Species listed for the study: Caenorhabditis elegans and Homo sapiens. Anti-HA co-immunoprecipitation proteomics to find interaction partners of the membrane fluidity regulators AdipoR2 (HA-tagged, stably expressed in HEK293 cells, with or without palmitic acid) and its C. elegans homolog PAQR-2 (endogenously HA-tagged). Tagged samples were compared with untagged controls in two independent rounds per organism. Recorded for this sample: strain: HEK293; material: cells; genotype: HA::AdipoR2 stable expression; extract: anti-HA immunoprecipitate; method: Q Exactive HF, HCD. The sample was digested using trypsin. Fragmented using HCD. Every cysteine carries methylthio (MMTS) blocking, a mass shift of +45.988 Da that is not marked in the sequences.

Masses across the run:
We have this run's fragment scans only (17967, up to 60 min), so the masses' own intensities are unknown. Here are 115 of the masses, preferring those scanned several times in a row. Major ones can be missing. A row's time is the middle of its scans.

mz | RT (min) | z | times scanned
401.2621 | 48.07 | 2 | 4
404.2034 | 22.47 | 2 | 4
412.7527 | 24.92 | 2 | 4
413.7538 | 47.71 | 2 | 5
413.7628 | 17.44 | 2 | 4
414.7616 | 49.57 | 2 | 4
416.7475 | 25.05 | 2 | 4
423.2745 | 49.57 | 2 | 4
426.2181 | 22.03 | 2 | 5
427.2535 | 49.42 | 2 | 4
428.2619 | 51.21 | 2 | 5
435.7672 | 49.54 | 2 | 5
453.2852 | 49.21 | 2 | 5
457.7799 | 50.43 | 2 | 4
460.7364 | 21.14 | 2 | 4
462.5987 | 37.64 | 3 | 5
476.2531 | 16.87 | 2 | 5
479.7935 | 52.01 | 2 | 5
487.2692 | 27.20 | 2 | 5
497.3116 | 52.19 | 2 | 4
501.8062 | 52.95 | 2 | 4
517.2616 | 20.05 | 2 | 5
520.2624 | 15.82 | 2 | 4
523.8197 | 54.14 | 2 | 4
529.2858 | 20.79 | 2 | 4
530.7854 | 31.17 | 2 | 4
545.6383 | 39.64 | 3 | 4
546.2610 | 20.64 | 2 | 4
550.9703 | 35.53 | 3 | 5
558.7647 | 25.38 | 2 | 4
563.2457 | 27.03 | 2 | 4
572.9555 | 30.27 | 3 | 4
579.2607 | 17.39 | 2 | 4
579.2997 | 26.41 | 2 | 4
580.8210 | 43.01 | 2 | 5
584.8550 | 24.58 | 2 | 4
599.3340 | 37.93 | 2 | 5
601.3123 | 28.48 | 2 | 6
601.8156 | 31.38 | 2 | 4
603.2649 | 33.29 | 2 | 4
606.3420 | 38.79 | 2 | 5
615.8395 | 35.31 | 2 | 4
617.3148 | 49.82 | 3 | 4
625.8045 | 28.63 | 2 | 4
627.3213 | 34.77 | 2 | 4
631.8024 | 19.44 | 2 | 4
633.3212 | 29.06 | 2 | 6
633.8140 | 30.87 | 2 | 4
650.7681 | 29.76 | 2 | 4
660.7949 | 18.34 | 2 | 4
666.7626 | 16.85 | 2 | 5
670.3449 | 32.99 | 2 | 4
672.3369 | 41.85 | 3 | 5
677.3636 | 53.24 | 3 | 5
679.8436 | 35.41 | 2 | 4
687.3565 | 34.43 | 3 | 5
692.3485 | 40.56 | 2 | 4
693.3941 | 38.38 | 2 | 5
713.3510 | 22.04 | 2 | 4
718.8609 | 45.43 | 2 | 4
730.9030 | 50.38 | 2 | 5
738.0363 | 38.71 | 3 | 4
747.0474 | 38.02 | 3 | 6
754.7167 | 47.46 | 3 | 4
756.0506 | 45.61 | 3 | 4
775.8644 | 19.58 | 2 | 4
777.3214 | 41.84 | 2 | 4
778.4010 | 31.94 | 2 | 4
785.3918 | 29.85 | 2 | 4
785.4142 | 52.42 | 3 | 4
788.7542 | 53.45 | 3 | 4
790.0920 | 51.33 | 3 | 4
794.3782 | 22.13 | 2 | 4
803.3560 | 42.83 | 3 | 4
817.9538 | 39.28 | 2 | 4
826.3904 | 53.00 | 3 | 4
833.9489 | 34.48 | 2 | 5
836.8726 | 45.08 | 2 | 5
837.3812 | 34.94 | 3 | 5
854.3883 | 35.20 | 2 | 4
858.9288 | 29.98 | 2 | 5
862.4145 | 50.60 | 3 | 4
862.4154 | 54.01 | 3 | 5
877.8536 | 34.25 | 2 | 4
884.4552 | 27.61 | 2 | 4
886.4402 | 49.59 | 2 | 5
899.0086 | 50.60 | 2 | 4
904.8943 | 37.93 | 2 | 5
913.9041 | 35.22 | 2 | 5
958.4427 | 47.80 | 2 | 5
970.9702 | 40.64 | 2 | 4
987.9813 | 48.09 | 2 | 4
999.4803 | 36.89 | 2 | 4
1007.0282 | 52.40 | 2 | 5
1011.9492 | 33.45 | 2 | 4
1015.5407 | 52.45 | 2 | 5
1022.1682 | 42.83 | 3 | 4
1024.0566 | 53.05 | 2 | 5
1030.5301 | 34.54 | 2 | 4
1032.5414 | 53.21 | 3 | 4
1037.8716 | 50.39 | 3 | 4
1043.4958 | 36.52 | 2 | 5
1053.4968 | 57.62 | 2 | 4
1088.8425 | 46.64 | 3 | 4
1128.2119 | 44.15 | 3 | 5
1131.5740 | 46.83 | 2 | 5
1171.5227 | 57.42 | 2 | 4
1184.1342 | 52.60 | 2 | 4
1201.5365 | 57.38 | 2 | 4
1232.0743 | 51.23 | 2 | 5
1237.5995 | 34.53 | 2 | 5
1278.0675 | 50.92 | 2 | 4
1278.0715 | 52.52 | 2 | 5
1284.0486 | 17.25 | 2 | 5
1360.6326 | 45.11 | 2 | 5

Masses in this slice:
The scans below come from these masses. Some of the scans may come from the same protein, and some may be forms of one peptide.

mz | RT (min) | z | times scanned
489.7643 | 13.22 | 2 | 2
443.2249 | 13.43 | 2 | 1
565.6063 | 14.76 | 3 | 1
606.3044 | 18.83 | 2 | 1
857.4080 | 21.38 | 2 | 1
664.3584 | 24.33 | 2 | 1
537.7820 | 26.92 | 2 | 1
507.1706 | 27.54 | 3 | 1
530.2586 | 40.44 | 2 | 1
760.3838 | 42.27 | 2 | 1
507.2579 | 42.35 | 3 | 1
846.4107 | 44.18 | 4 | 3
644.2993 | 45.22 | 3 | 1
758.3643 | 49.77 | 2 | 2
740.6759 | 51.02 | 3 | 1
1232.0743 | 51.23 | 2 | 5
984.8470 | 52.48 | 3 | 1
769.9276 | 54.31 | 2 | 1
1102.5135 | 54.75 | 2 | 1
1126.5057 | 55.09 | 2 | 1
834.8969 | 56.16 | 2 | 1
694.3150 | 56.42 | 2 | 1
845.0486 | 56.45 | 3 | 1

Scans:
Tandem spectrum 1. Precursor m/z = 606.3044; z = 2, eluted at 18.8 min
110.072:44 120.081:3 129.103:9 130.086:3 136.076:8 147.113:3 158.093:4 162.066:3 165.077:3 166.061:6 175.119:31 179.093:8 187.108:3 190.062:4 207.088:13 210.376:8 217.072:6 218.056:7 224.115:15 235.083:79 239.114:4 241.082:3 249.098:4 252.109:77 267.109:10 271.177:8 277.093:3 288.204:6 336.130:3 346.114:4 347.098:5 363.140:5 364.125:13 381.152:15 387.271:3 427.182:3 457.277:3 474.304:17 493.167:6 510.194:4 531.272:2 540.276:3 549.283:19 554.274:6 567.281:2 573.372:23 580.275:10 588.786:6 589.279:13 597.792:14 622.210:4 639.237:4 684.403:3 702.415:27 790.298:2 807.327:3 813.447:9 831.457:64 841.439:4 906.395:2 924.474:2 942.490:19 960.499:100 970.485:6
Identified fragments:
- 175.119: y1 +R
- 288.204: y2 +L
- 387.271: y3 +V
- 474.304: y4 +S
- 573.372: y5 +V
- 702.415: y6 +E
- 831.457: y7 +E
- 960.499: y8 +E
- 549.283: y9^2 +H
- 252.109: b2 +NH
- 381.152: b3 +E
- 510.194: b4 +E
- 639.237: b5 +E
- 158.093: y1-NH3
- 271.177: y2-NH3
- 457.277: y4-NH3
- 684.403: y6-H2O
- 813.447: y7-H2O
- 942.490: y8-H2O
- 540.276: y9-H2O^2
- 235.083: b2-NH3
- 363.140: b3-H2O
- 364.125: b3-NH3
- 493.167: b4-NH3
- 622.210: b5-NH3
- 807.327: b7-H2O
- 906.395: b8-H2O
- 224.115: a2
- 597.792: precursor-NH3^2
- 187.108: int(VS)
- 239.114: int(HE-CO)
- 249.098: int(HE-H2O)
- 267.109: int(HE)
- 110.072: Imm-H
Assignment: NHEEEVSVLR
Est. probability: 99%
Source protein: Keratin, type I cuticular Ha6 (KRT36, O76013) (or a close relative), a common contaminant

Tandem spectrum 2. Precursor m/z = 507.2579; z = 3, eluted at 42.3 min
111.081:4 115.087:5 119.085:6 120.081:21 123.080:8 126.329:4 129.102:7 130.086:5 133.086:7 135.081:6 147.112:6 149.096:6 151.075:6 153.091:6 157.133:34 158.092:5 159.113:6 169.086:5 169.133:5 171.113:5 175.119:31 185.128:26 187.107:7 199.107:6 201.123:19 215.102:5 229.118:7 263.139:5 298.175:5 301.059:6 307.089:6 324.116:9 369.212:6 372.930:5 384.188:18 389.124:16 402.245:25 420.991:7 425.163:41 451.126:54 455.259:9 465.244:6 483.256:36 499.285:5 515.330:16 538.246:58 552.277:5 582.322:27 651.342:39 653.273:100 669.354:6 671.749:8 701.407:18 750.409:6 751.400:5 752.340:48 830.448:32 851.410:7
Identified fragments:
- 175.119: y1 +R
- 324.116: y2 +C
- 425.163: y3 +T
- 538.246: y4 +L
- 653.273: y5 +D
- 752.340: y6 +V
- 851.410: y7 +V
- 298.175: b3 +VPT
- 369.212: b4 +A
- 483.256: b5 +N
- 582.322: b6 +V
- 669.354: b7 +S
- 158.092: y1-NH3
- 307.089: y2-NH3
- 465.244: b5-H2O
- 651.342: b7-H2O
- 750.409: b8-H2O
- 751.400: b8-NH3
- 169.133: a2
- 455.259: a5
- 159.113: int(VS-CO)
- 171.113: int(PT-CO)
- 187.107: int(VS)
- 199.107: int(PT)
- 201.123: int(DL-CO)
- 215.102: int(VD)
- 229.118: int(DL)
- 384.188: int(PTAN)
Assignment: VPTANVSVVDLTCR
Est. probability: 98%
Source protein: Glyceraldehyde-3-phosphate dehydrogenase (GAPDH, P04406)

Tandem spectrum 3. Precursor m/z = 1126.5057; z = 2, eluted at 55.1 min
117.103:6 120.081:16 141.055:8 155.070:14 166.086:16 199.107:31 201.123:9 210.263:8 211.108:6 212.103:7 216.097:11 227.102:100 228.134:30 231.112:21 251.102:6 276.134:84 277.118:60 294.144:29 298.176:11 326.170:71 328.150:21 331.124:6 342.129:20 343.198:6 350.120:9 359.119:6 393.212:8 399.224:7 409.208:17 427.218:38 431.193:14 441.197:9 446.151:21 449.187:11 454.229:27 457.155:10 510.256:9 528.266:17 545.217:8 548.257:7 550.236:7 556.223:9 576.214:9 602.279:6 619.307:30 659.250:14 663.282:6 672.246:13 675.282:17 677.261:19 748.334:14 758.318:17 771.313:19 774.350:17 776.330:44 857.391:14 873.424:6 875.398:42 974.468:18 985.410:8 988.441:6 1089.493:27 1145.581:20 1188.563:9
Identified fragments:
- 166.086: y1 +F
- 294.144: y2 +Q
- 393.212: y3 +V
- 619.307: y5 +PE
- 199.107: b2 +TP
- 328.150: b3 +E
- 427.218: b4 +V
- 528.266: b5 +T
- 677.261: b6 +C
- 776.330: b7 +V
- 875.398: b8 +V
- 974.468: b9 +V
- 1089.493: b10 +D
- 1188.563: b11 +V
- 276.134: y2-H2O
- 277.118: y2-NH3
- 602.279: y5-NH3
- 409.208: b4-H2O
- 510.256: b5-H2O
- 659.250: b6-H2O
- 758.318: b7-H2O
- 857.391: b8-H2O
- 399.224: a4
- 748.334: a7
- 201.123: int(VT)
- 216.097: int(SQ)
- 227.102: int(PE)
- 228.134: int(VQ)
- 326.170: int(PEV)
- 331.124: int(SQD)
- 342.129: int(DPE)
- 350.120: int(VTC)
- 359.119: int(QDD)
- 441.197: int(DPEV)
- 446.151: int(SQDD)
- 449.187: int(VTCV)
- 454.229: int(PEVQ)
- 457.155: int(DDPE)
- 576.214: int(PEVTC)
- 675.282: int(PEVTCV)
- 120.081: Imm-F
Assignment: TPEVTCVVVDVSQDDPEVQF
Est. probability: 99%

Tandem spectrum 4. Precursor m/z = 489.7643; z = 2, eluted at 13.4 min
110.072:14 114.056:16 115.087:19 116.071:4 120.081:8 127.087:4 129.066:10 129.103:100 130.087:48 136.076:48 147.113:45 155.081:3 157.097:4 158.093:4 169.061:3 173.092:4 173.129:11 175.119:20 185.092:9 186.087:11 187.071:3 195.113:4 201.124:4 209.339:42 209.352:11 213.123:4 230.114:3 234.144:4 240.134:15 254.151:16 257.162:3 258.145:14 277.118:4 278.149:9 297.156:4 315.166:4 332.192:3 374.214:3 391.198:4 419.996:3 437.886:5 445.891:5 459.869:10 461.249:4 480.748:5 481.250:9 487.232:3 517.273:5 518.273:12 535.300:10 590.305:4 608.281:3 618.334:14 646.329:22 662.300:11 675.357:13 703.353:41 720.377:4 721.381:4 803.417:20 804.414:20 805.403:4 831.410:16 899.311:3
Identified fragments:
- 147.113: y1 +K
- 332.192: y3 +GQ
- 720.377: y6 +M[Oxidation]LQ
- 258.145: b2 +EK
- 518.273: b4 +M[Oxidation]L
- 646.329: b5 +Q
- 703.353: b6 +G
- 831.410: b7 +Q
- 129.103: y1-H2O
- 130.087: y1-NH3
- 257.162: y2-H2O
- 315.166: y3-NH3
- 240.134: b2-H2O
- 618.334: a5
- 675.357: a6
- 803.417: a7
- 480.748: precursor-NH3^2
- 481.250: precursor-NH3^2 iso1
- 721.381: y6 iso1
- 804.414: a7 iso1
Assignment: EKM[Oxidation]LQGQK isolated at M+1
Est. probability: 85%
Source protein: PDZ domain-containing protein (lim-8, Q8MNT0, Caenorhabditis elegans)

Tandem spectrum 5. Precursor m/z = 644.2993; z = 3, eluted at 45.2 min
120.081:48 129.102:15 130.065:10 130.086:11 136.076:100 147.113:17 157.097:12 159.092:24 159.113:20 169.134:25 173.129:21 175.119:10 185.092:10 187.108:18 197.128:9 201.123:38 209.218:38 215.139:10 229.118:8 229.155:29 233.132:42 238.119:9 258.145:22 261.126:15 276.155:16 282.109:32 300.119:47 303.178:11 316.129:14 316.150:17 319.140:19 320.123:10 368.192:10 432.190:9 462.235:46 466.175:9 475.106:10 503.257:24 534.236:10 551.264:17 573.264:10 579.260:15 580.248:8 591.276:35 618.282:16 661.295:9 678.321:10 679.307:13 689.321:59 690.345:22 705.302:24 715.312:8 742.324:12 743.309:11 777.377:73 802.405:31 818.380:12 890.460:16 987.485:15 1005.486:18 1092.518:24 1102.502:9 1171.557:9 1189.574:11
Identified fragments:
- 147.113: y1 +K
- 276.155: y2 +E
- 462.235: y3 +W
- 591.276: y4 +E
- 690.345: y5 +V
- 777.377: y6 +S
- 890.460: y7 +I
- 1005.486: y8 +D
- 1092.518: y9 +S
- 1189.574: y10 +P
- 261.126: b2 +M[Oxidation]I
- 432.190: b4 +NG
- 579.260: b5 +F
- 742.324: b6 +Y
- 129.102: y1-H2O
- 130.086: y1-NH3
- 258.145: y2-H2O
- 573.264: y4-H2O
- 987.485: y8-H2O
- 1171.557: y10-H2O
- 197.128: b2-CH4SO
- 368.192: b4-CH4SO
- 678.321: b6-CH4SO
- 233.132: a2
- 551.264: a5
- 157.097: int(PS-CO)
- 159.113: int(SV-CO)
- 173.129: int(IS-CO)
- 185.092: int(PS)
- 187.108: int(SV)
- 201.123: int(IS)
- 229.118: int(DI)
- 282.109: int(PSD-H2O)
- 300.119: int(PSD)
- 316.129: int(EW)
- 316.150: int(SDI)
- 319.140: int(NGF)
- 120.081: Imm-F
- 136.076: Imm-Y
- 159.092: Imm-W
Assignment: M[Oxidation]INGFYPSDISVEWEK
Est. probability: 99%

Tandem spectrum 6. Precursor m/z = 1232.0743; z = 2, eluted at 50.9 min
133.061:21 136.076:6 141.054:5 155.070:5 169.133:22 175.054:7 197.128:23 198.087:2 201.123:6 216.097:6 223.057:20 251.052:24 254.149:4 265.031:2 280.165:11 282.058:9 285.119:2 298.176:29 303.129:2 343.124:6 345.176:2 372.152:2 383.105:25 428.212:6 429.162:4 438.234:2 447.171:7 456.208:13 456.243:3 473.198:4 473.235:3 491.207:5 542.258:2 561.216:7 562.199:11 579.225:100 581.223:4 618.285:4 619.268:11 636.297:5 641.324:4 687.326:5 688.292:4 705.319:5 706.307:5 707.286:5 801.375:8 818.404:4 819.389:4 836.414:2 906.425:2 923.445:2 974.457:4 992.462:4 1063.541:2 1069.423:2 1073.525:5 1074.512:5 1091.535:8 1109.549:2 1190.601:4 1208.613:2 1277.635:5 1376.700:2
Identified fragments:
- 133.061: y1 +N
- 282.058: y2 +C
- 383.105: y3 +T
- 579.225: y5 +PV
- 707.286: y6 +Q
- 1069.423: y10
- 216.097: b2 +QS
- 303.129: b3 +S
- 473.235: b5 +GL
- 636.297: b6 +Y
- 836.414: b8 +SL
- 923.445: b9 +S
- 1109.549: b11 +SV
- 1208.613: b12 +V
- 265.031: y2-NH3
- 561.216: y5-H2O
- 562.199: y5-NH3
- 198.087: b2-H2O
- 285.119: b3-H2O
- 343.124: b4-NH3
- 456.208: b5-NH3
- 618.285: b6-H2O
- 619.268: b6-NH3
- 705.319: b7-H2O
- 706.307: b7-NH3
- 818.404: b8-H2O
- 819.389: b8-NH3
- 906.425: b9-NH3
- 992.462: b10-H2O
- 1091.535: b11-H2O
- 1190.601: b12-H2O
- 1277.635: b13-H2O
- 1376.700: b14-H2O
- 169.133: int(PV-CO)
- 197.128: int(PV)
- 201.123: int(SL)
- 223.057: int(TC-CO)
- 251.052: int(TC)
- 280.165: int(PVT-H2O)
- 298.176: int(PVT)
- 345.176: int(SSGL)
- 447.171: int(PVTC)
- 136.076: Imm-Y
Assignment: QSSGLYSLSSVVSVTSSSQPVTCN
Est. probability: 99%

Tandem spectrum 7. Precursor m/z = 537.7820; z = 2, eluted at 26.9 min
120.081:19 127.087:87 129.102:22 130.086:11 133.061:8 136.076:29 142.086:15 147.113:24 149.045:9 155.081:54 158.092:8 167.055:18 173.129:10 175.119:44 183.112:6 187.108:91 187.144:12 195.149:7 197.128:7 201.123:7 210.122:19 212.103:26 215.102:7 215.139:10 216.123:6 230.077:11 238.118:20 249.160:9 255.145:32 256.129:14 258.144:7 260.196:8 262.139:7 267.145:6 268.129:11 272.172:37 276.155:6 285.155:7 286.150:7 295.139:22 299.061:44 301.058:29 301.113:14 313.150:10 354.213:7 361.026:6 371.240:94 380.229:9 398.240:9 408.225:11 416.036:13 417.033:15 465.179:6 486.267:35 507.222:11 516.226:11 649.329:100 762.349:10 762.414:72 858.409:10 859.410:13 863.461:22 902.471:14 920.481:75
Identified fragments:
- 175.119: y1 +R
- 272.172: y2 +P
- 371.240: y3 +V
- 486.267: y4 +D
- 649.329: y5 +Y
- 762.414: y6 +L
- 863.461: y7 +T
- 920.481: y8 +G
- 155.081: b2 +GP
- 212.103: b3 +G
- 313.150: b4 +T
- 158.092: y1-NH3
- 255.145: y2-NH3
- 354.213: y3-NH3
- 902.471: y8-H2O
- 295.139: b4-H2O
- 408.225: b5-H2O
- 127.087: a2
- 285.155: a4
- 187.108: int(DV-CO)
- 187.144: int(TL-CO)
- 197.128: int(VP)
- 215.102: int(DV)
- 215.139: int(TL)
- 238.118: int(PGT-H2O)
- 256.129: int(PGT)
- 136.076: Imm-Y
Assignment: GPGTLYDVPR
Est. probability: 99%
Source protein: Breast cancer anti-estrogen resistance protein 1 (BCAR1, P56945)

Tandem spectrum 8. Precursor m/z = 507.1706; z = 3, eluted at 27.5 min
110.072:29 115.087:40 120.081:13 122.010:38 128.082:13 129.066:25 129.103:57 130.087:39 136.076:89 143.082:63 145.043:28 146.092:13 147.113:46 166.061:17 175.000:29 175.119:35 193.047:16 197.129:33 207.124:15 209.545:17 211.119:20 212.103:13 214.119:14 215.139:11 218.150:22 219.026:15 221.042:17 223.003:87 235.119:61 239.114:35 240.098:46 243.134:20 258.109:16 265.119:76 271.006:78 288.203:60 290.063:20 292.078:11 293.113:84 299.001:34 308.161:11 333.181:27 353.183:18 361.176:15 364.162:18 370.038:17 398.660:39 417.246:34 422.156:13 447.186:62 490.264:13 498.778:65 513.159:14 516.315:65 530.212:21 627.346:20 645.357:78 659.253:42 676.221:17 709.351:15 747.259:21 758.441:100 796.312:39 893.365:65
Identified fragments:
- 147.113: y1 +K
- 218.150: y2 +A
- 530.212: y4 +CY
- 659.253: y5 +E
- 796.312: y6 +H
- 398.660: y6^2
- 893.365: y7 +P
- 447.186: y7^2
- 299.001: b2 +CC
- 370.038: b3 +A
- 129.103: y1-H2O
- 130.087: y1-NH3
- 122.010: a1
- 271.006: a2
- 214.119: int(AAA)
- 258.109: int(AAD)
- 292.078: int(CAA)
- 364.162: int(PHE)
- 513.159: int(PHEC)
- 676.221: int(PHECY)
- 747.259: int(PHECYA)
- 110.072: Imm-H
- 136.076: Imm-Y
Assignment: CCAAADPHECYAK
Est. probability: 99%
Source protein: Albumin (ALB, P02768)

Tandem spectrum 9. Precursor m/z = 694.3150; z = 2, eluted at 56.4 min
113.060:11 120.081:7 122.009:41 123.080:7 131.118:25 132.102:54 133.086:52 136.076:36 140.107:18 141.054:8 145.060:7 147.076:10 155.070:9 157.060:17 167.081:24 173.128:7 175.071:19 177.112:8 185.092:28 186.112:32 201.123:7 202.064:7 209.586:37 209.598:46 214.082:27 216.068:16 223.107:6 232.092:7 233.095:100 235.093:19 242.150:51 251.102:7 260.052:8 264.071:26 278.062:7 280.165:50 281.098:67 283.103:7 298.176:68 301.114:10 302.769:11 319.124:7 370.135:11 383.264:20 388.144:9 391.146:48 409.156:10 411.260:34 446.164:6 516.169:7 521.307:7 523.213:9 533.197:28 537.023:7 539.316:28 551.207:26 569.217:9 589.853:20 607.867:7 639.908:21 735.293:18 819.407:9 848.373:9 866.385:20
Identified fragments:
- 132.102: y1 +L
- 281.098: y2 +C
- 409.156: y3 +Q
- 819.407: y7
- 175.071: b2 +SS
- 232.092: b3 +G
- 319.124: b4 +S
- 569.217: b6 +SY
- 866.385: b9 +PSL
- 391.146: y3-H2O
- 157.060: b2-H2O
- 214.082: b3-H2O
- 301.114: b4-H2O
- 388.144: b5-H2O
- 551.207: b6-H2O
- 735.293: b8-H2O
- 848.373: b9-H2O
- 147.076: a2
- 280.165: int(PSL-H2O)
- 298.176: int(PSL)
- 411.260: int(PSLL)
- 539.316: int(PSLLQ)
- 136.076: Imm-Y
Assignment: SSGSSYPSLLQCL
Est. probability: 99%
Source protein: Trypsin (P00761, Sus scrofa), a common contaminant

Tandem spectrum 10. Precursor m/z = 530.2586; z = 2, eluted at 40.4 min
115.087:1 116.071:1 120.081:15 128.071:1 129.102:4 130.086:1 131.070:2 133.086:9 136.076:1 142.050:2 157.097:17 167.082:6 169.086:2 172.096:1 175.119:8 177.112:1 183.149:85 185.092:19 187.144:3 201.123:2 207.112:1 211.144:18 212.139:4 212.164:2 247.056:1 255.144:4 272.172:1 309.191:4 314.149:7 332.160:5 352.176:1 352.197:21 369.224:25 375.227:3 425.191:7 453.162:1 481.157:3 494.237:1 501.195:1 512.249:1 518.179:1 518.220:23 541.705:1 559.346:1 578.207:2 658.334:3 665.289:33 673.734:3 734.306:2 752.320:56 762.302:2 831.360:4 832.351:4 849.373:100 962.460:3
Identified fragments:
- 175.119: y1 +R
- 272.172: y2 +P
- 369.224: y3 +P
- 518.220: y4 +C
- 665.289: y5 +F
- 752.320: y6 +S
- 849.373: y7 +P
- 425.191: y7^2
- 962.460: y8 +L
- 211.144: b2 +PL
- 255.144: y2-NH3
- 352.197: y3-NH3
- 501.195: y4-NH3
- 734.306: y6-H2O
- 831.360: y7-H2O
- 832.351: y7-NH3
- 183.149: a2
- 157.097: int(PS-CO)
- 167.082: int(PS-H2O)
- 185.092: int(PS)
- 247.056: int(CP)
- 314.149: int(PSF-H2O)
- 332.160: int(PSF)
- 481.157: int(PSFC)
- 578.207: int(PSFCP)
- 120.081: Imm-F
Assignment: PLPSFCPPR
Est. probability: 99%
Source protein: Keratinocyte proline-rich protein (KPRP, Q5T749) (or a close relative), a common contaminant

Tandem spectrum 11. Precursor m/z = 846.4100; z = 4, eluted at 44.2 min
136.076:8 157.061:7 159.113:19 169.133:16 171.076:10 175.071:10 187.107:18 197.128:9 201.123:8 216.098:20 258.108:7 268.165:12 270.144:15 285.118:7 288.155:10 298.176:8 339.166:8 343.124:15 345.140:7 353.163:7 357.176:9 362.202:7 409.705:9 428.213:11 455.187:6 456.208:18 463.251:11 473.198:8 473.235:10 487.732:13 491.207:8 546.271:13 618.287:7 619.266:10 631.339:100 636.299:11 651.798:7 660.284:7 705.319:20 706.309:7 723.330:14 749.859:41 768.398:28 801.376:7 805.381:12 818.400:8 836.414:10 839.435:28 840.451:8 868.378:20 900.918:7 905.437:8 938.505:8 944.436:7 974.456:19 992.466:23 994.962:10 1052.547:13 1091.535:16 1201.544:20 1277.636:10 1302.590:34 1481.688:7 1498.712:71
Against scan 6, the neutral mass is about 919.48 Da heavier. The peaks in common include scan 6's b2, b5, b6 and b8. Moved by the same mass: that scan's y1 to 1052.547 (y10 here), y2 to 1201.544 (y11 here), y3 to 1302.590 (y12 here), y5 to 1498.712 (y14 here).
Identified fragments:
- 362.202: y3 +NTK
- 463.251: y4 +T
- 631.339: y6 +PA
- 768.398: y7 +H
- 839.435: y8 +A
- 938.505: y9 +V
- 1052.547: y10 +N
- 1201.544: y11 +C
- 1302.590: y12 +T
- 651.798: y12^2
- 1498.712: y14 +PV
- 749.859: y14^2
- 900.918: y17^2 +SSQ
- 944.436: y18^2 +S
- 994.962: y19^2 +T
- 216.098: b2 +QS
- 473.235: b5 +SGL
- 636.299: b6 +Y
- 723.330: b7 +S
- 836.414: b8 +L
- 1481.688: y14-NH3
- 805.381: y15-NH3^2
- 285.118: b3-H2O
- 343.124: b4-NH3
- 456.208: b5-NH3
- 618.287: b6-H2O
- 619.266: b6-NH3
- 705.319: b7-H2O
- 706.309: b7-NH3
- 818.400: b8-H2O
- 905.437: b9-H2O
- 992.466: b10-H2O
- 1091.535: b11-H2O
- 1277.636: b13-H2O
- 157.061: int(SS-H2O)
- 159.113: int(SV-CO)
- 169.133: int(PV-CO)
- 175.071: int(SS)
- 187.107: int(SV)
- 197.128: int(PV)
- 201.123: int(SL)
- 270.144: int(PAT)
- 288.155: int(SLS)
- 298.176: int(PVT)
- 660.284: int(PVTCNV)
- 136.076: Imm-Y
Assignment: QSSGLYSLSSVVSVTSSSQPVTCNVAHPATNTK
Est. probability: 99%

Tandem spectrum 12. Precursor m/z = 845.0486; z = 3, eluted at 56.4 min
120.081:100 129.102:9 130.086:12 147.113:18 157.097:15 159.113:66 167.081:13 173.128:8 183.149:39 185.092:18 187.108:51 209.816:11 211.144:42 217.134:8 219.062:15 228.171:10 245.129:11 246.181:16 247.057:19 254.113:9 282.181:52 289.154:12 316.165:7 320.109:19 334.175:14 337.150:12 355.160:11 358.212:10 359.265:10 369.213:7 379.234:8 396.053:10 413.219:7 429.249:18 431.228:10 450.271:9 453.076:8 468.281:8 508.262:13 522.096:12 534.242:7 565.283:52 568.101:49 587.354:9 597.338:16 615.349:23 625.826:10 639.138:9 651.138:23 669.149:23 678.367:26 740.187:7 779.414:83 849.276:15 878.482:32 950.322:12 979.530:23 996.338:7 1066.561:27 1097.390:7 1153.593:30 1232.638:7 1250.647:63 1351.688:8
Identified fragments:
- 147.113: y1 +K
- 246.181: y2 +V
- 359.265: y3 +L
- 508.262: y4 +C
- 565.283: y5 +G
- 678.367: y6 +L
- 779.414: y7 +T
- 878.482: y8 +V
- 979.530: y9 +T
- 1066.561: y10 +S
- 1153.593: y11 +S
- 1250.647: y12 +P
- 625.826: y12^2
- 1351.688: y13 +T
- 187.108: b2 +SV
- 334.175: b3 +F
- 431.228: b4 +P
- 615.349: b6 +LA
- 129.102: y1-H2O
- 130.086: y1-NH3
- 228.171: y2-H2O
- 1232.638: y12-H2O
- 316.165: b3-H2O
- 413.219: b4-H2O
- 597.338: b6-H2O
- 159.113: a2
- 587.354: a6
- 157.097: int(PS-CO)
- 167.081: int(PS-H2O)
- 183.149: int(PL-CO)
- 185.092: int(PS)
- 211.144: int(PL)
- 217.134: int(FP-CO)
- 219.062: int(PC-CO)
- 245.129: int(FP)
- 247.057: int(PC)
- 282.181: int(PLA)
- 320.109: int(LGC)
- 358.212: int(FPL)
- 379.234: int(PLAP)
- 396.053: int(PCC)
- 429.249: int(FPLA)
- 453.076: int(PCCG)
- 568.101: int(PCCGD)
- 669.149: int(PCCGDT)
- 120.081: Imm-F
Assignment: SVFPLAPCCGDTPSSTVTLGCLVK
Est. probability: 99%

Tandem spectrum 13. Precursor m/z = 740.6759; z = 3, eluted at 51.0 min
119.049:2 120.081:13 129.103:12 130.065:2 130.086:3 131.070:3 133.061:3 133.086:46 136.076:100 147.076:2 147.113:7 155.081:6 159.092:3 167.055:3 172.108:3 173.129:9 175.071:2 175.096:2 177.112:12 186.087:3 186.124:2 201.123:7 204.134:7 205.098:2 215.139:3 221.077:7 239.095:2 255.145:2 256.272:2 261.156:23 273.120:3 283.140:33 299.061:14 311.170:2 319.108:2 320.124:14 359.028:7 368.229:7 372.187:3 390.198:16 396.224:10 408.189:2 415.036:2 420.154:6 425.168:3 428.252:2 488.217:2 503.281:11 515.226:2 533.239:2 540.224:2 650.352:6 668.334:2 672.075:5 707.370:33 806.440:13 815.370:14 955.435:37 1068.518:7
Identified fragments:
- 147.113: y1 +K
- 204.134: y2 +G
- 261.156: y3 +G
- 390.198: y4 +E
- 503.281: y5 +L
- 650.352: y6 +F
- 707.370: y7 +G
- 806.440: y8 +V
- 955.435: y9 +C
- 1068.518: y10 +I
- 175.071: b2 +SS
- 129.103: y1-H2O
- 130.086: y1-NH3
- 186.124: y2-H2O
- 372.187: y4-H2O
- 320.124: b3-H2O
- 147.076: a2
- 155.081: int(PG)
- 186.087: int(GQ)
- 205.098: int(GF)
- 215.139: int(IT)
- 273.120: int(TGN)
- 283.140: int(PGQ)
- 319.108: int(GNM[Oxidation])
- 396.224: int(PGQI)
- 420.154: int(TGNM[Oxidation])
- 120.081: Imm-F
- 136.076: Imm-Y
Assignment: SSYPGQITGNM[Oxidation]ICVGFLEGGK
Est. probability: 98%
Source protein: Trypsin (P00761, Sus scrofa), a common contaminant

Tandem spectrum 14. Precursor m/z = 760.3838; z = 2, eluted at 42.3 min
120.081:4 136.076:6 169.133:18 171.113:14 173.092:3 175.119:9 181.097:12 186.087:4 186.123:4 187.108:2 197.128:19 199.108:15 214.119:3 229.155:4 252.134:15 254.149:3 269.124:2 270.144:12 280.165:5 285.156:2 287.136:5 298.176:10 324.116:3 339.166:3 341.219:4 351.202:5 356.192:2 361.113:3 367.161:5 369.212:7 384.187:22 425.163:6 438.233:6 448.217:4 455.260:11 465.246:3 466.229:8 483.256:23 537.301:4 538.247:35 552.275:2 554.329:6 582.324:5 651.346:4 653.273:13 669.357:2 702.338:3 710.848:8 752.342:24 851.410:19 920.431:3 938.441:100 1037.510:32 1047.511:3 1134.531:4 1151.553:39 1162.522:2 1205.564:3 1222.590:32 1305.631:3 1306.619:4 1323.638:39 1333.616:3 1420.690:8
Same neutral mass as scan 2, in a different charge state and at about the same time. The peaks in common include that scan's b7, y1, y2, y3, y4, y5, y6 and y7.
Identified fragments:
- 175.119: y1 +R
- 324.116: y2 +C
- 425.163: y3 +T
- 538.247: y4 +L
- 653.273: y5 +D
- 752.342: y6 +V
- 851.410: y7 +V
- 938.441: y8 +S
- 1037.510: y9 +V
- 1151.553: y10 +N
- 1222.590: y11 +A
- 1323.638: y12 +T
- 1420.690: y13 +P
- 710.848: y13^2
- 197.128: b2 +VP
- 298.176: b3 +T
- 369.212: b4 +A
- 483.256: b5 +N
- 582.324: b6 +V
- 669.357: b7 +S
- 920.431: y8-H2O
- 1134.531: y10-NH3
- 1205.564: y11-NH3
- 1305.631: y12-H2O
- 1306.619: y12-NH3
- 702.338: y13-NH3^2
- 280.165: b3-H2O
- 351.202: b4-H2O
- 465.246: b5-H2O
- 466.229: b5-NH3
- 651.346: b7-H2O
- 169.133: a2
- 341.219: a4
- 455.260: a5
- 554.329: a6
- 171.113: int(PT-CO)
- 173.092: int(TA)
- 181.097: int(PT-H2O)
- 186.087: int(AN)
- 186.123: int(NV-CO)
- 187.108: int(VS)
- 199.108: int(PT)
- 214.119: int(NV)
- 252.134: int(PTA-H2O)
- 269.124: int(TAN-H2O)
- 270.144: int(PTA)
- 285.156: int(ANV)
- 287.136: int(TAN)
- 384.187: int(PTAN)
Assignment: VPTANVSVVDLTCR
Est. probability: 99%
Source protein: Glyceraldehyde-3-phosphate dehydrogenase (GAPDH, P04406)

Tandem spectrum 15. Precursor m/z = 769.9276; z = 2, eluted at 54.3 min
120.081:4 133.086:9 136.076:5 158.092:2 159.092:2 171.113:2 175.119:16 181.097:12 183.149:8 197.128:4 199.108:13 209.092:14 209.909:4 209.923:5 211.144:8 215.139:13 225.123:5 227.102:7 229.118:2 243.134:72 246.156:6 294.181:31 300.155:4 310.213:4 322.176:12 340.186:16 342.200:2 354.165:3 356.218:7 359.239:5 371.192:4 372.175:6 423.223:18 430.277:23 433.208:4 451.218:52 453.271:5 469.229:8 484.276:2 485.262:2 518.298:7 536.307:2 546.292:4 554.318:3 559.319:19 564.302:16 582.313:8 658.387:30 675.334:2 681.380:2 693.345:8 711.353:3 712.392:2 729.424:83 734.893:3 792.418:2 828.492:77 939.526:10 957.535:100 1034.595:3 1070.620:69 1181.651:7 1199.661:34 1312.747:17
Identified fragments:
- 175.119: y1 +R
- 246.156: y2 +A
- 359.239: y3 +L
- 430.277: y4 +A
- 559.319: y5 +E
- 658.387: y6 +V
- 729.424: y7 +A
- 828.492: y8 +V
- 957.535: y9 +E
- 1070.620: y10 +L
- 1199.661: y11 +E
- 1312.747: y12 +L
- 227.102: b2 +EP
- 340.186: b3 +L
- 469.229: b4 +E
- 582.313: b5 +L
- 711.353: b6 +E
- 158.092: y1-NH3
- 712.392: y7-NH3
- 939.526: y9-H2O
- 1181.651: y11-H2O
- 209.092: b2-H2O
- 322.176: b3-H2O
- 451.218: b4-H2O
- 564.302: b5-H2O
- 693.345: b6-H2O
- 792.418: b7-H2O
- 199.108: a2
- 554.318: a5
- 171.113: int(VA)
- 183.149: int(PL-CO)
- 211.144: int(PL)
- 215.139: int(LE-CO)
- 225.123: int(LE-H2O)
- 229.118: int(EV)
- 243.134: int(LE)
- 300.155: int(EVA)
- 342.200: int(LEV)
- 354.165: int(ELE-H2O)
- 356.218: int(LEL)
- 371.192: int(AVEA)
- 372.175: int(ELE)
- 453.271: int(PLEL)
- 485.262: int(LELE)
- 681.380: int(PLELEV)
Assignment: EPLELEVAVEALAR
Est. probability: 99%
Source protein: Breast cancer anti-estrogen resistance protein 1 (BCAR1, P56945)

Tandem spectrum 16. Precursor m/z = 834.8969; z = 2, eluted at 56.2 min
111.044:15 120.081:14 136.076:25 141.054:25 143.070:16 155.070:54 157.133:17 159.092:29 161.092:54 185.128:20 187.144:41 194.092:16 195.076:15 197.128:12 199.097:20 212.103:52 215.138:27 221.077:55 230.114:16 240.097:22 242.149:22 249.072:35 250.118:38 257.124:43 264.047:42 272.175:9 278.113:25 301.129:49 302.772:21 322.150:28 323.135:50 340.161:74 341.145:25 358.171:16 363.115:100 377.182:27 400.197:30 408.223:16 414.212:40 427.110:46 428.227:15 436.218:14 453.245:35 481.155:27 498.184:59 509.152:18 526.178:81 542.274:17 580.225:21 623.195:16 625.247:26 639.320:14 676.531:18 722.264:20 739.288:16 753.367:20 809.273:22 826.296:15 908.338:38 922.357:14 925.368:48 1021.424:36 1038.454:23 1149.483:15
Identified fragments:
- 161.092: y2 +AA
- 249.072: b2 +VC
- 363.115: b3 +N
- 526.178: b4 +Y
- 625.247: b5 +V
- 739.288: b6 +N
- 925.368: b7 +W
- 1038.454: b8 +I
- 509.152: b4-NH3
- 722.264: b6-NH3
- 908.338: b7-NH3
- 1021.424: b8-NH3
- 1149.483: b9-NH3
- 221.077: a2
- 498.184: a4
- 340.161: int(QQT-H2O)
- 358.171: int(QQT)
- 377.182: int(NYV)
- 400.197: int(VNW)
- 414.212: int(NWI)
- 427.110: int(CNY)
- 428.227: int(WIQ)
- 542.274: int(NWIQ)
- 136.076: Imm-Y
- 159.092: Imm-W
Assignment: VCNYVNWIQQTIAA
Est. probability: 99%
Source protein: Trypsin (P00761, Sus scrofa), a common contaminant

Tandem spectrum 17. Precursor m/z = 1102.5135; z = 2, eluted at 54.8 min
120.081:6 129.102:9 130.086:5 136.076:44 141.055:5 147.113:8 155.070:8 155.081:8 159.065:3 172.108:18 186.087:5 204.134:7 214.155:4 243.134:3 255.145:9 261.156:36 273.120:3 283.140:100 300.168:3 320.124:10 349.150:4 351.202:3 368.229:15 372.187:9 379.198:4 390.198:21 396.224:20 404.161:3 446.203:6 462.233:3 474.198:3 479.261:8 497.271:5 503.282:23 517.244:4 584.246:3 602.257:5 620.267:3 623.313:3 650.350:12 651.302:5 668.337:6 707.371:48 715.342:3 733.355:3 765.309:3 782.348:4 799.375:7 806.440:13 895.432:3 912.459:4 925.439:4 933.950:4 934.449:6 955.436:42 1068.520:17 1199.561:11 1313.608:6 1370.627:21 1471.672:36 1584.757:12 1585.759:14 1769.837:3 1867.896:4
Compared with scan 13, this peptide measures about 15.99 Da lighter. Recurring here: that scan's y3, y4, y5, y6, y7, y8, y9 and y10.
Identified fragments:
- 147.113: y1 +K
- 204.134: y2 +G
- 261.156: y3 +G
- 390.198: y4 +E
- 503.282: y5 +L
- 650.350: y6 +F
- 707.371: y7 +G
- 806.440: y8 +V
- 955.436: y9 +C
- 1068.520: y10 +I
- 1199.561: y11 +M
- 1313.608: y12 +N
- 1370.627: y13 +G
- 1471.672: y14 +T
- 1584.757: y15 +I
- 1769.837: y17 +GQ
- 933.950: y18^2 +P
- 620.267: b6
- 733.355: b7 +I
- 129.102: y1-H2O
- 130.086: y1-NH3
- 372.187: y4-H2O
- 925.439: y18-NH3^2
- 320.124: b3-H2O
- 474.198: b5-H2O
- 602.257: b6-H2O
- 715.342: b7-H2O
- 155.081: int(PG)
- 186.087: int(GQ)
- 243.134: int(LE)
- 273.120: int(TGN)
- 283.140: int(PGQ)
- 396.224: int(PGQI)
- 404.161: int(TGNM)
- 446.203: int(YPGQ)
- 497.271: int(PGQIT)
- 120.081: Imm-F
- 136.076: Imm-Y
- 934.449: y18^2 iso1
- 1585.759: y15 iso1
Assignment: SSYPGQITGNMICVGFLEGGK
Est. probability: 99%
Source protein: Trypsin (P00761, Sus scrofa), a common contaminant

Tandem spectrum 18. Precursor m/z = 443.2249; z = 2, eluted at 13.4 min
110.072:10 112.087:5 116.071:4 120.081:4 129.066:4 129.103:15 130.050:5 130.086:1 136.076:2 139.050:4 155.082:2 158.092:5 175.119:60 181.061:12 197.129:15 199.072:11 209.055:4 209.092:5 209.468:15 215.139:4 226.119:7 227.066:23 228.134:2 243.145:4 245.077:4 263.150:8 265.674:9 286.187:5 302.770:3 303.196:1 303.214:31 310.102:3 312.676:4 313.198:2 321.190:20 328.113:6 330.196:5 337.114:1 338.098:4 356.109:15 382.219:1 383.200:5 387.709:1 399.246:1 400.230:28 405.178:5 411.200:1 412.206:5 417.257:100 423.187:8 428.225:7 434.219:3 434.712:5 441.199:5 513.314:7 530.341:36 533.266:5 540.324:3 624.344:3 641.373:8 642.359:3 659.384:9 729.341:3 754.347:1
Identified fragments:
- 175.119: y1 +R
- 303.214: y2 +K
- 530.341: y4 +VQ
- 265.674: y4^2
- 659.384: y5 +E
- 330.196: y5^2
- 387.709: y6^2 +D
- 227.066: b2 +[Gln->pyro-Glu]-QD
- 356.109: b3 +E
- 158.092: y1-NH3
- 286.187: y2-NH3
- 513.314: y4-NH3
- 641.373: y5-H2O
- 642.359: y5-NH3
- 321.190: y5-H2O^2
- 209.055: b2-H2O
- 338.098: b3-H2O
- 199.072: a2
- 328.113: a3
- 434.219: precursor-H2O^2
- 434.712: precursor-NH3^2
- 228.134: int(VQ)
- 245.077: int(DE)
- 112.087: Imm-R-NH3
Assignment: [Gln->pyro-Glu]-QDEVQKR
Est. probability: 99%
Source protein: Potassium channel domain-containing protein (twk-11, H2KZ66, Caenorhabditis elegans)

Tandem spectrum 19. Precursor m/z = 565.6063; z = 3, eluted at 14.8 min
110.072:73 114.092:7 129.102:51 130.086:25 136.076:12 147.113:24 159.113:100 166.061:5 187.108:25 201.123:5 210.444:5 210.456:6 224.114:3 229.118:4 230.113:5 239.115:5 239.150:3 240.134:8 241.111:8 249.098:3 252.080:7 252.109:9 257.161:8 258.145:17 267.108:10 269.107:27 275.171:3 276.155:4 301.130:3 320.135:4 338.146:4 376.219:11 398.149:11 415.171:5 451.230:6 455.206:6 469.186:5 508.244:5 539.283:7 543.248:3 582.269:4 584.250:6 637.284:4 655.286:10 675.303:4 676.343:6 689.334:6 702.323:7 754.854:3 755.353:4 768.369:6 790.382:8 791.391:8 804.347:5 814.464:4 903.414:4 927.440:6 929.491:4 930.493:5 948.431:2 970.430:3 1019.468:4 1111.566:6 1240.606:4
Identified fragments:
- 147.113: y1 +K
- 275.171: y2 +Q
- 376.219: y3 +T
- 539.283: y4 +Y
- 676.343: y5 +H
- 790.382: y6 +N
- 927.440: y7 +H
- 1111.566: y9 +AL
- 1240.606: y10 +E
- 689.334: y11^2 +H
- 754.854: y12^2 +M
- 187.108: b2 +SV
- 455.206: b4 +MH
- 584.250: b5 +E
- 655.286: b6 +A
- 768.369: b7 +L
- 1019.468: b9 +HN
- 129.102: y1-H2O
- 130.086: y1-NH3
- 257.161: y2-H2O
- 258.145: y2-NH3
- 159.113: a2
- 224.114: int(HN-CO)
- 230.113: int(TQ)
- 239.115: int(HE-CO)
- 241.111: int(MH-CO)
- 249.098: int(HE-H2O)
- 252.109: int(HN)
- 267.108: int(HE)
- 269.107: int(MH)
- 301.130: int(HY)
- 320.135: int(HEA-H2O)
- 338.146: int(HEA)
- 398.149: int(MHE)
- 415.171: int(NHY)
- 451.230: int(HEAL)
- 469.186: int(MHEA)
- 110.072: Imm-H
- 136.076: Imm-Y
- 755.353: y12^2 iso1
- 791.391: y6 iso1
Assignment: SVMHEALHNHYTQK
Est. probability: 99%

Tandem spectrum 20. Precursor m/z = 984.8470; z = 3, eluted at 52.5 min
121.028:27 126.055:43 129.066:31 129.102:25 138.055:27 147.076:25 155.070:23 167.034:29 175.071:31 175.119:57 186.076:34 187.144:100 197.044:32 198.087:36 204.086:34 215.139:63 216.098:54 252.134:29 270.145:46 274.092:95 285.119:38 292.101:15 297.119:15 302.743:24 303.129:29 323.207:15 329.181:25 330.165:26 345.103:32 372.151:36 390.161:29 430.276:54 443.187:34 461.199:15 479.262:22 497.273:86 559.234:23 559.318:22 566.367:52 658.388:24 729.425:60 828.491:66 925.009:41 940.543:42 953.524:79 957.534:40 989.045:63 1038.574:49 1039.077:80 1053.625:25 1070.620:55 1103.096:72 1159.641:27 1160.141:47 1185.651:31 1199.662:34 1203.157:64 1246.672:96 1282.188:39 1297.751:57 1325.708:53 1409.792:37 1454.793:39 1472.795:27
Relative to scan 15, this peptide measures about 1413.68 Da heavier. The peaks in common include that scan's y4, y5, y6, y7, y8, y9, y10 and y11.
Identified fragments:
- 175.119: y1 +R
- 430.276: y4 +ALA
- 559.318: y5 +E
- 658.388: y6 +V
- 729.425: y7 +A
- 828.491: y8 +V
- 957.534: y9 +E
- 1070.620: y10 +L
- 1199.662: y11 +E
- 1409.792: y13 +PL
- 925.009: y17^2
- 953.524: y18^2 +G
- 989.045: y19^2 +A
- 1038.574: y20^2 +V
- 1103.096: y21^2 +E
- 1159.641: y22^2 +L
- 1203.157: y23^2 +S
- 1246.672: y24^2 +S
- 1282.188: y25^2 +A
- 1325.708: y26^2 +S
- 175.071: b2 +SS
- 303.129: b3 +Q
- 390.161: b4 +S
- 461.199: b5 +A
- 285.119: b3-H2O
- 372.151: b4-H2O
- 443.187: b5-H2O
- 147.076: a2
- 129.066: int(AG)
- 198.087: int(SQ-H2O)
- 216.098: int(SQ)
- 330.165: int(SLE)
- 1039.077: y20^2 iso1
- 1160.141: y22^2 iso1
Assignment: SSQSASSLEVAGPGREPLELEVAVEALAR
Est. probability: 99%
Source protein: Breast cancer anti-estrogen resistance protein 1 (BCAR1, P56945)

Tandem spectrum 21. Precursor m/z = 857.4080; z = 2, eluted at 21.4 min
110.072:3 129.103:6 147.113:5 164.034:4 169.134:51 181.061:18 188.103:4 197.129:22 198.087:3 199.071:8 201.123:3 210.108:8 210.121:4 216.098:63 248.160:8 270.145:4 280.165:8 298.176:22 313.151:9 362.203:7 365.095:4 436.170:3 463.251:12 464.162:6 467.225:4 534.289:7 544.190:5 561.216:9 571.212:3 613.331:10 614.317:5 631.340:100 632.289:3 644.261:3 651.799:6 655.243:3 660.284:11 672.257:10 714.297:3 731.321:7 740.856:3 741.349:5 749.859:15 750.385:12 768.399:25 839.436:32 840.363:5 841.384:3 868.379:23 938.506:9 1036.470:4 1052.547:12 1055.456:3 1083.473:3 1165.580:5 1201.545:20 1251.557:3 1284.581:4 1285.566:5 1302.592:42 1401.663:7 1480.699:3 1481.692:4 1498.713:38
Against scan 11, the neutral mass is about 1668.81 Da lighter. Recurring here: scan 11's y8, y9, y10, y11, y12, y12^2, y14 and y14^2.
Identified fragments:
- 147.113: y1 +K
- 248.160: y2 +T
- 362.203: y3 +N
- 463.251: y4 +T
- 534.289: y5 +A
- 631.340: y6 +P
- 768.399: y7 +H
- 839.436: y8 +A
- 938.506: y9 +V
- 1052.547: y10 +N
- 1201.545: y11 +C
- 1302.592: y12 +T
- 651.799: y12^2
- 1401.663: y13 +V
- 1498.713: y14 +P
- 749.859: y14^2
- 216.098: b2 +SQ
- 313.151: b3 +P
- 1083.473: b10
- 1251.557: b12 +PA
- 129.103: y1-H2O
- 613.331: y6-H2O
- 614.317: y6-NH3
- 750.385: y7-H2O
- 1284.581: y12-H2O
- 1285.566: y12-NH3
- 1480.699: y14-H2O
- 1481.692: y14-NH3
- 740.856: y14-H2O^2
- 741.349: y14-NH3^2
- 198.087: b2-H2O
- 199.071: b2-NH3
- 188.103: a2
- 169.134: int(PV-CO)
- 197.129: int(PV)
- 201.123: int(VT)
- 270.145: int(PAT)
- 280.165: int(PVT-H2O)
- 298.176: int(PVT)
- 365.095: int(TCN)
- 464.162: int(VTCN)
- 561.216: int(PVTCN)
- 660.284: int(PVTCNV)
- 110.072: Imm-H
Assignment: SQPVTCNVAHPATNTK
Est. probability: 99%

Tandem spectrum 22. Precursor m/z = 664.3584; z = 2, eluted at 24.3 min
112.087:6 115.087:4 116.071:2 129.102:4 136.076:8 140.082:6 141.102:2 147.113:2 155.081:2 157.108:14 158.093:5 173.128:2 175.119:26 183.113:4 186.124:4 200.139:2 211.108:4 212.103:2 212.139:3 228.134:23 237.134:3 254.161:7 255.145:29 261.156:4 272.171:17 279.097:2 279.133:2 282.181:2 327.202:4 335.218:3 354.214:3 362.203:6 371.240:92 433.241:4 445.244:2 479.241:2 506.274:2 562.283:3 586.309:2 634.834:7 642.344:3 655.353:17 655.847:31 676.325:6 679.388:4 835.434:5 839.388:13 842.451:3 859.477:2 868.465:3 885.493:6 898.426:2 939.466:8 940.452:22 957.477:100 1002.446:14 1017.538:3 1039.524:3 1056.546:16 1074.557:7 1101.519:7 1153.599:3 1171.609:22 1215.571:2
Compared with scan 7, the neutral mass is about 253.15 Da heavier. Recurring here: that scan's y1, y2 and y3.
Identified fragments:
- 175.119: y1 +R
- 272.171: y2 +P
- 371.240: y3 +V
- 1017.538: y9
- 1074.557: y10 +G
- 1171.609: y11 +P
- 586.309: y11^2
- 254.161: b2 +RP
- 679.388: b7
- 842.451: b8 +Y
- 957.477: b9 +D
- 479.241: b9^2
- 1056.546: b10 +V
- 1153.599: b11 +P
- 157.108: y1-H2O
- 158.093: y1-NH3
- 255.145: y2-NH3
- 354.214: y3-NH3
- 237.134: b2-NH3
- 939.466: b9-H2O
- 940.452: b9-NH3
- 1039.524: b10-NH3
- 655.353: precursor-H2O^2
- 655.847: precursor-NH3^2
- 155.081: int(PG)
- 212.103: int(GPG)
- 279.097: int(YD)
- 112.087: Imm-R-NH3
- 136.076: Imm-Y
Assignment: RPGPGTLYDVPR
Est. probability: 99%
Source protein: Breast cancer anti-estrogen resistance protein 1 (BCAR1, P56945)
Probable co-eluting peptide: INVYYNEATGGK (2+), giving y1 147.113, b2 228.134, y3 261.156, b3 327.202, y4 362.203, y5 433.241, y6 562.283, y7 676.325, y8 839.388, y9 1002.446, y10 1101.519

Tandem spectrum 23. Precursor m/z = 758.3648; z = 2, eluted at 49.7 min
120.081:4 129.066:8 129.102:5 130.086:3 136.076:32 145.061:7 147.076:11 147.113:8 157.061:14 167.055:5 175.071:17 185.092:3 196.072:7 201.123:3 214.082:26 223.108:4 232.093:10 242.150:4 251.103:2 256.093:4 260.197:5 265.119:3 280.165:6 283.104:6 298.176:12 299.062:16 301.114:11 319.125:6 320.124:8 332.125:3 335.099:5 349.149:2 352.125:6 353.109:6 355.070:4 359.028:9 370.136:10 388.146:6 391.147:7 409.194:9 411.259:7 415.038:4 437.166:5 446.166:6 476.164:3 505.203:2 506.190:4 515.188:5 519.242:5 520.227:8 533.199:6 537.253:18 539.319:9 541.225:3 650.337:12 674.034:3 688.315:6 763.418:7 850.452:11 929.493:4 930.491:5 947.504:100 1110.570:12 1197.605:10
Compared with scan 9, this peptide measures about 128.10 Da heavier. Recurring here: that scan's b2, b3 and b4. Shifted by that mass: scan 9's y1 to 260.197 (y2 here), y2 to 409.194 (y3 here), y3 to 537.253 (y4 here), y7 to 947.504 (y8 here).
Identified fragments:
- 147.113: y1 +K
- 260.197: y2 +L
- 409.194: y3 +C
- 537.253: y4 +Q
- 650.337: y5 +L
- 763.418: y6 +L
- 850.452: y7 +S
- 947.504: y8 +P
- 1110.570: y9 +Y
- 1197.605: y10 +S
- 175.071: b2 +SS
- 232.093: b3 +G
- 319.125: b4 +S
- 129.102: y1-H2O
- 130.086: y1-NH3
- 519.242: y4-H2O
- 520.227: y4-NH3
- 929.493: y8-H2O
- 157.061: b2-H2O
- 214.082: b3-H2O
- 301.114: b4-H2O
- 388.146: b5-H2O
- 147.076: a2
- 145.061: int(SG)
- 185.092: int(PS)
- 201.123: int(SL)
- 223.108: int(SY-CO)
- 242.150: int(LQ)
- 251.103: int(SY)
- 280.165: int(PSL-H2O)
- 298.176: int(PSL)
- 391.147: int(LQC)
- 411.259: int(PSLL)
- 539.319: int(PSLLQ)
- 688.315: int(PSLLQC)
- 136.076: Imm-Y
- 930.491: y8-H2O iso1
Assignment: SSGSSYPSLLQCLK
Est. probability: 99%
Source protein: Trypsin (P00761, Sus scrofa), a common contaminant

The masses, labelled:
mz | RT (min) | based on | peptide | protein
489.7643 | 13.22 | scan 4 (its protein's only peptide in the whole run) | EKM[Oxidation]LQGQK isolated at M+1 | lim-8 (rests on one peptide)
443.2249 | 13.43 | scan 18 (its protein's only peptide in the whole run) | [Gln->pyro-Glu]-QDEVQKR | twk-11 (rests on one peptide)
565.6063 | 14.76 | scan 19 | SVMHEALHNHYTQK | -
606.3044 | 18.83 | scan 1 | NHEEEVSVLR | KRT36 (or a close relative), a contaminant
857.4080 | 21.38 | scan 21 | SQPVTCNVAHPATNTK | -
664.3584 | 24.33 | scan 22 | RPGPGTLYDVPR | BCAR1
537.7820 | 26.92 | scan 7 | GPGTLYDVPR | BCAR1
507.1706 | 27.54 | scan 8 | CCAAADPHECYAK | ALB
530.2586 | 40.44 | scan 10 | PLPSFCPPR | KPRP (or a close relative), a contaminant
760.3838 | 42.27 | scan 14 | VPTANVSVVDLTCR | GAPDH
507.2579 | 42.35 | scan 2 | VPTANVSVVDLTCR | GAPDH
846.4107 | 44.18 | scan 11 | QSSGLYSLSSVVSVTSSSQPVTCNVAHPATNTK | -
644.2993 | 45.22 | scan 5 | M[Oxidation]INGFYPSDISVEWEK | -
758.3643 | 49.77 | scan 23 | SSGSSYPSLLQCLK | Trypsin (P00761) of Sus scrofa, a contaminant
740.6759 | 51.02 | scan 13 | SSYPGQITGNM[Oxidation]ICVGFLEGGK | Trypsin (P00761) of Sus scrofa, a contaminant
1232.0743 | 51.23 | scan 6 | QSSGLYSLSSVVSVTSSSQPVTCN | -
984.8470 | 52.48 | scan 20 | SSQSASSLEVAGPGREPLELEVAVEALAR | BCAR1
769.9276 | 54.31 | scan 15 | EPLELEVAVEALAR | BCAR1
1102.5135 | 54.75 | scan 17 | SSYPGQITGNMICVGFLEGGK | Trypsin (P00761) of Sus scrofa, a contaminant
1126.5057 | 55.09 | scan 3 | TPEVTCVVVDVSQDDPEVQF | -
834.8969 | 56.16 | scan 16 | VCNYVNWIQQTIAA | Trypsin (P00761) of Sus scrofa, a contaminant
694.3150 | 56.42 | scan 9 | SSGSSYPSLLQCL | Trypsin (P00761) of Sus scrofa, a contaminant
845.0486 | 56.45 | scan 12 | SVFPLAPCCGDTPSSTVTLGCLVK | -

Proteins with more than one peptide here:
- Scans 7, 15, 20 and 22: 4 peptides of Breast cancer anti-estrogen resistance protein 1 (BCAR1, P56945). These scans cover residues 380-391 and 437-465 of its 870 residues.
- Scans 9, 13, 16, 17 and 23: 4 peptides of Trypsin (P00761, Sus scrofa), a common contaminant. These scans cover residues 134-147, 158-178 and 217-230 of its 231 residues.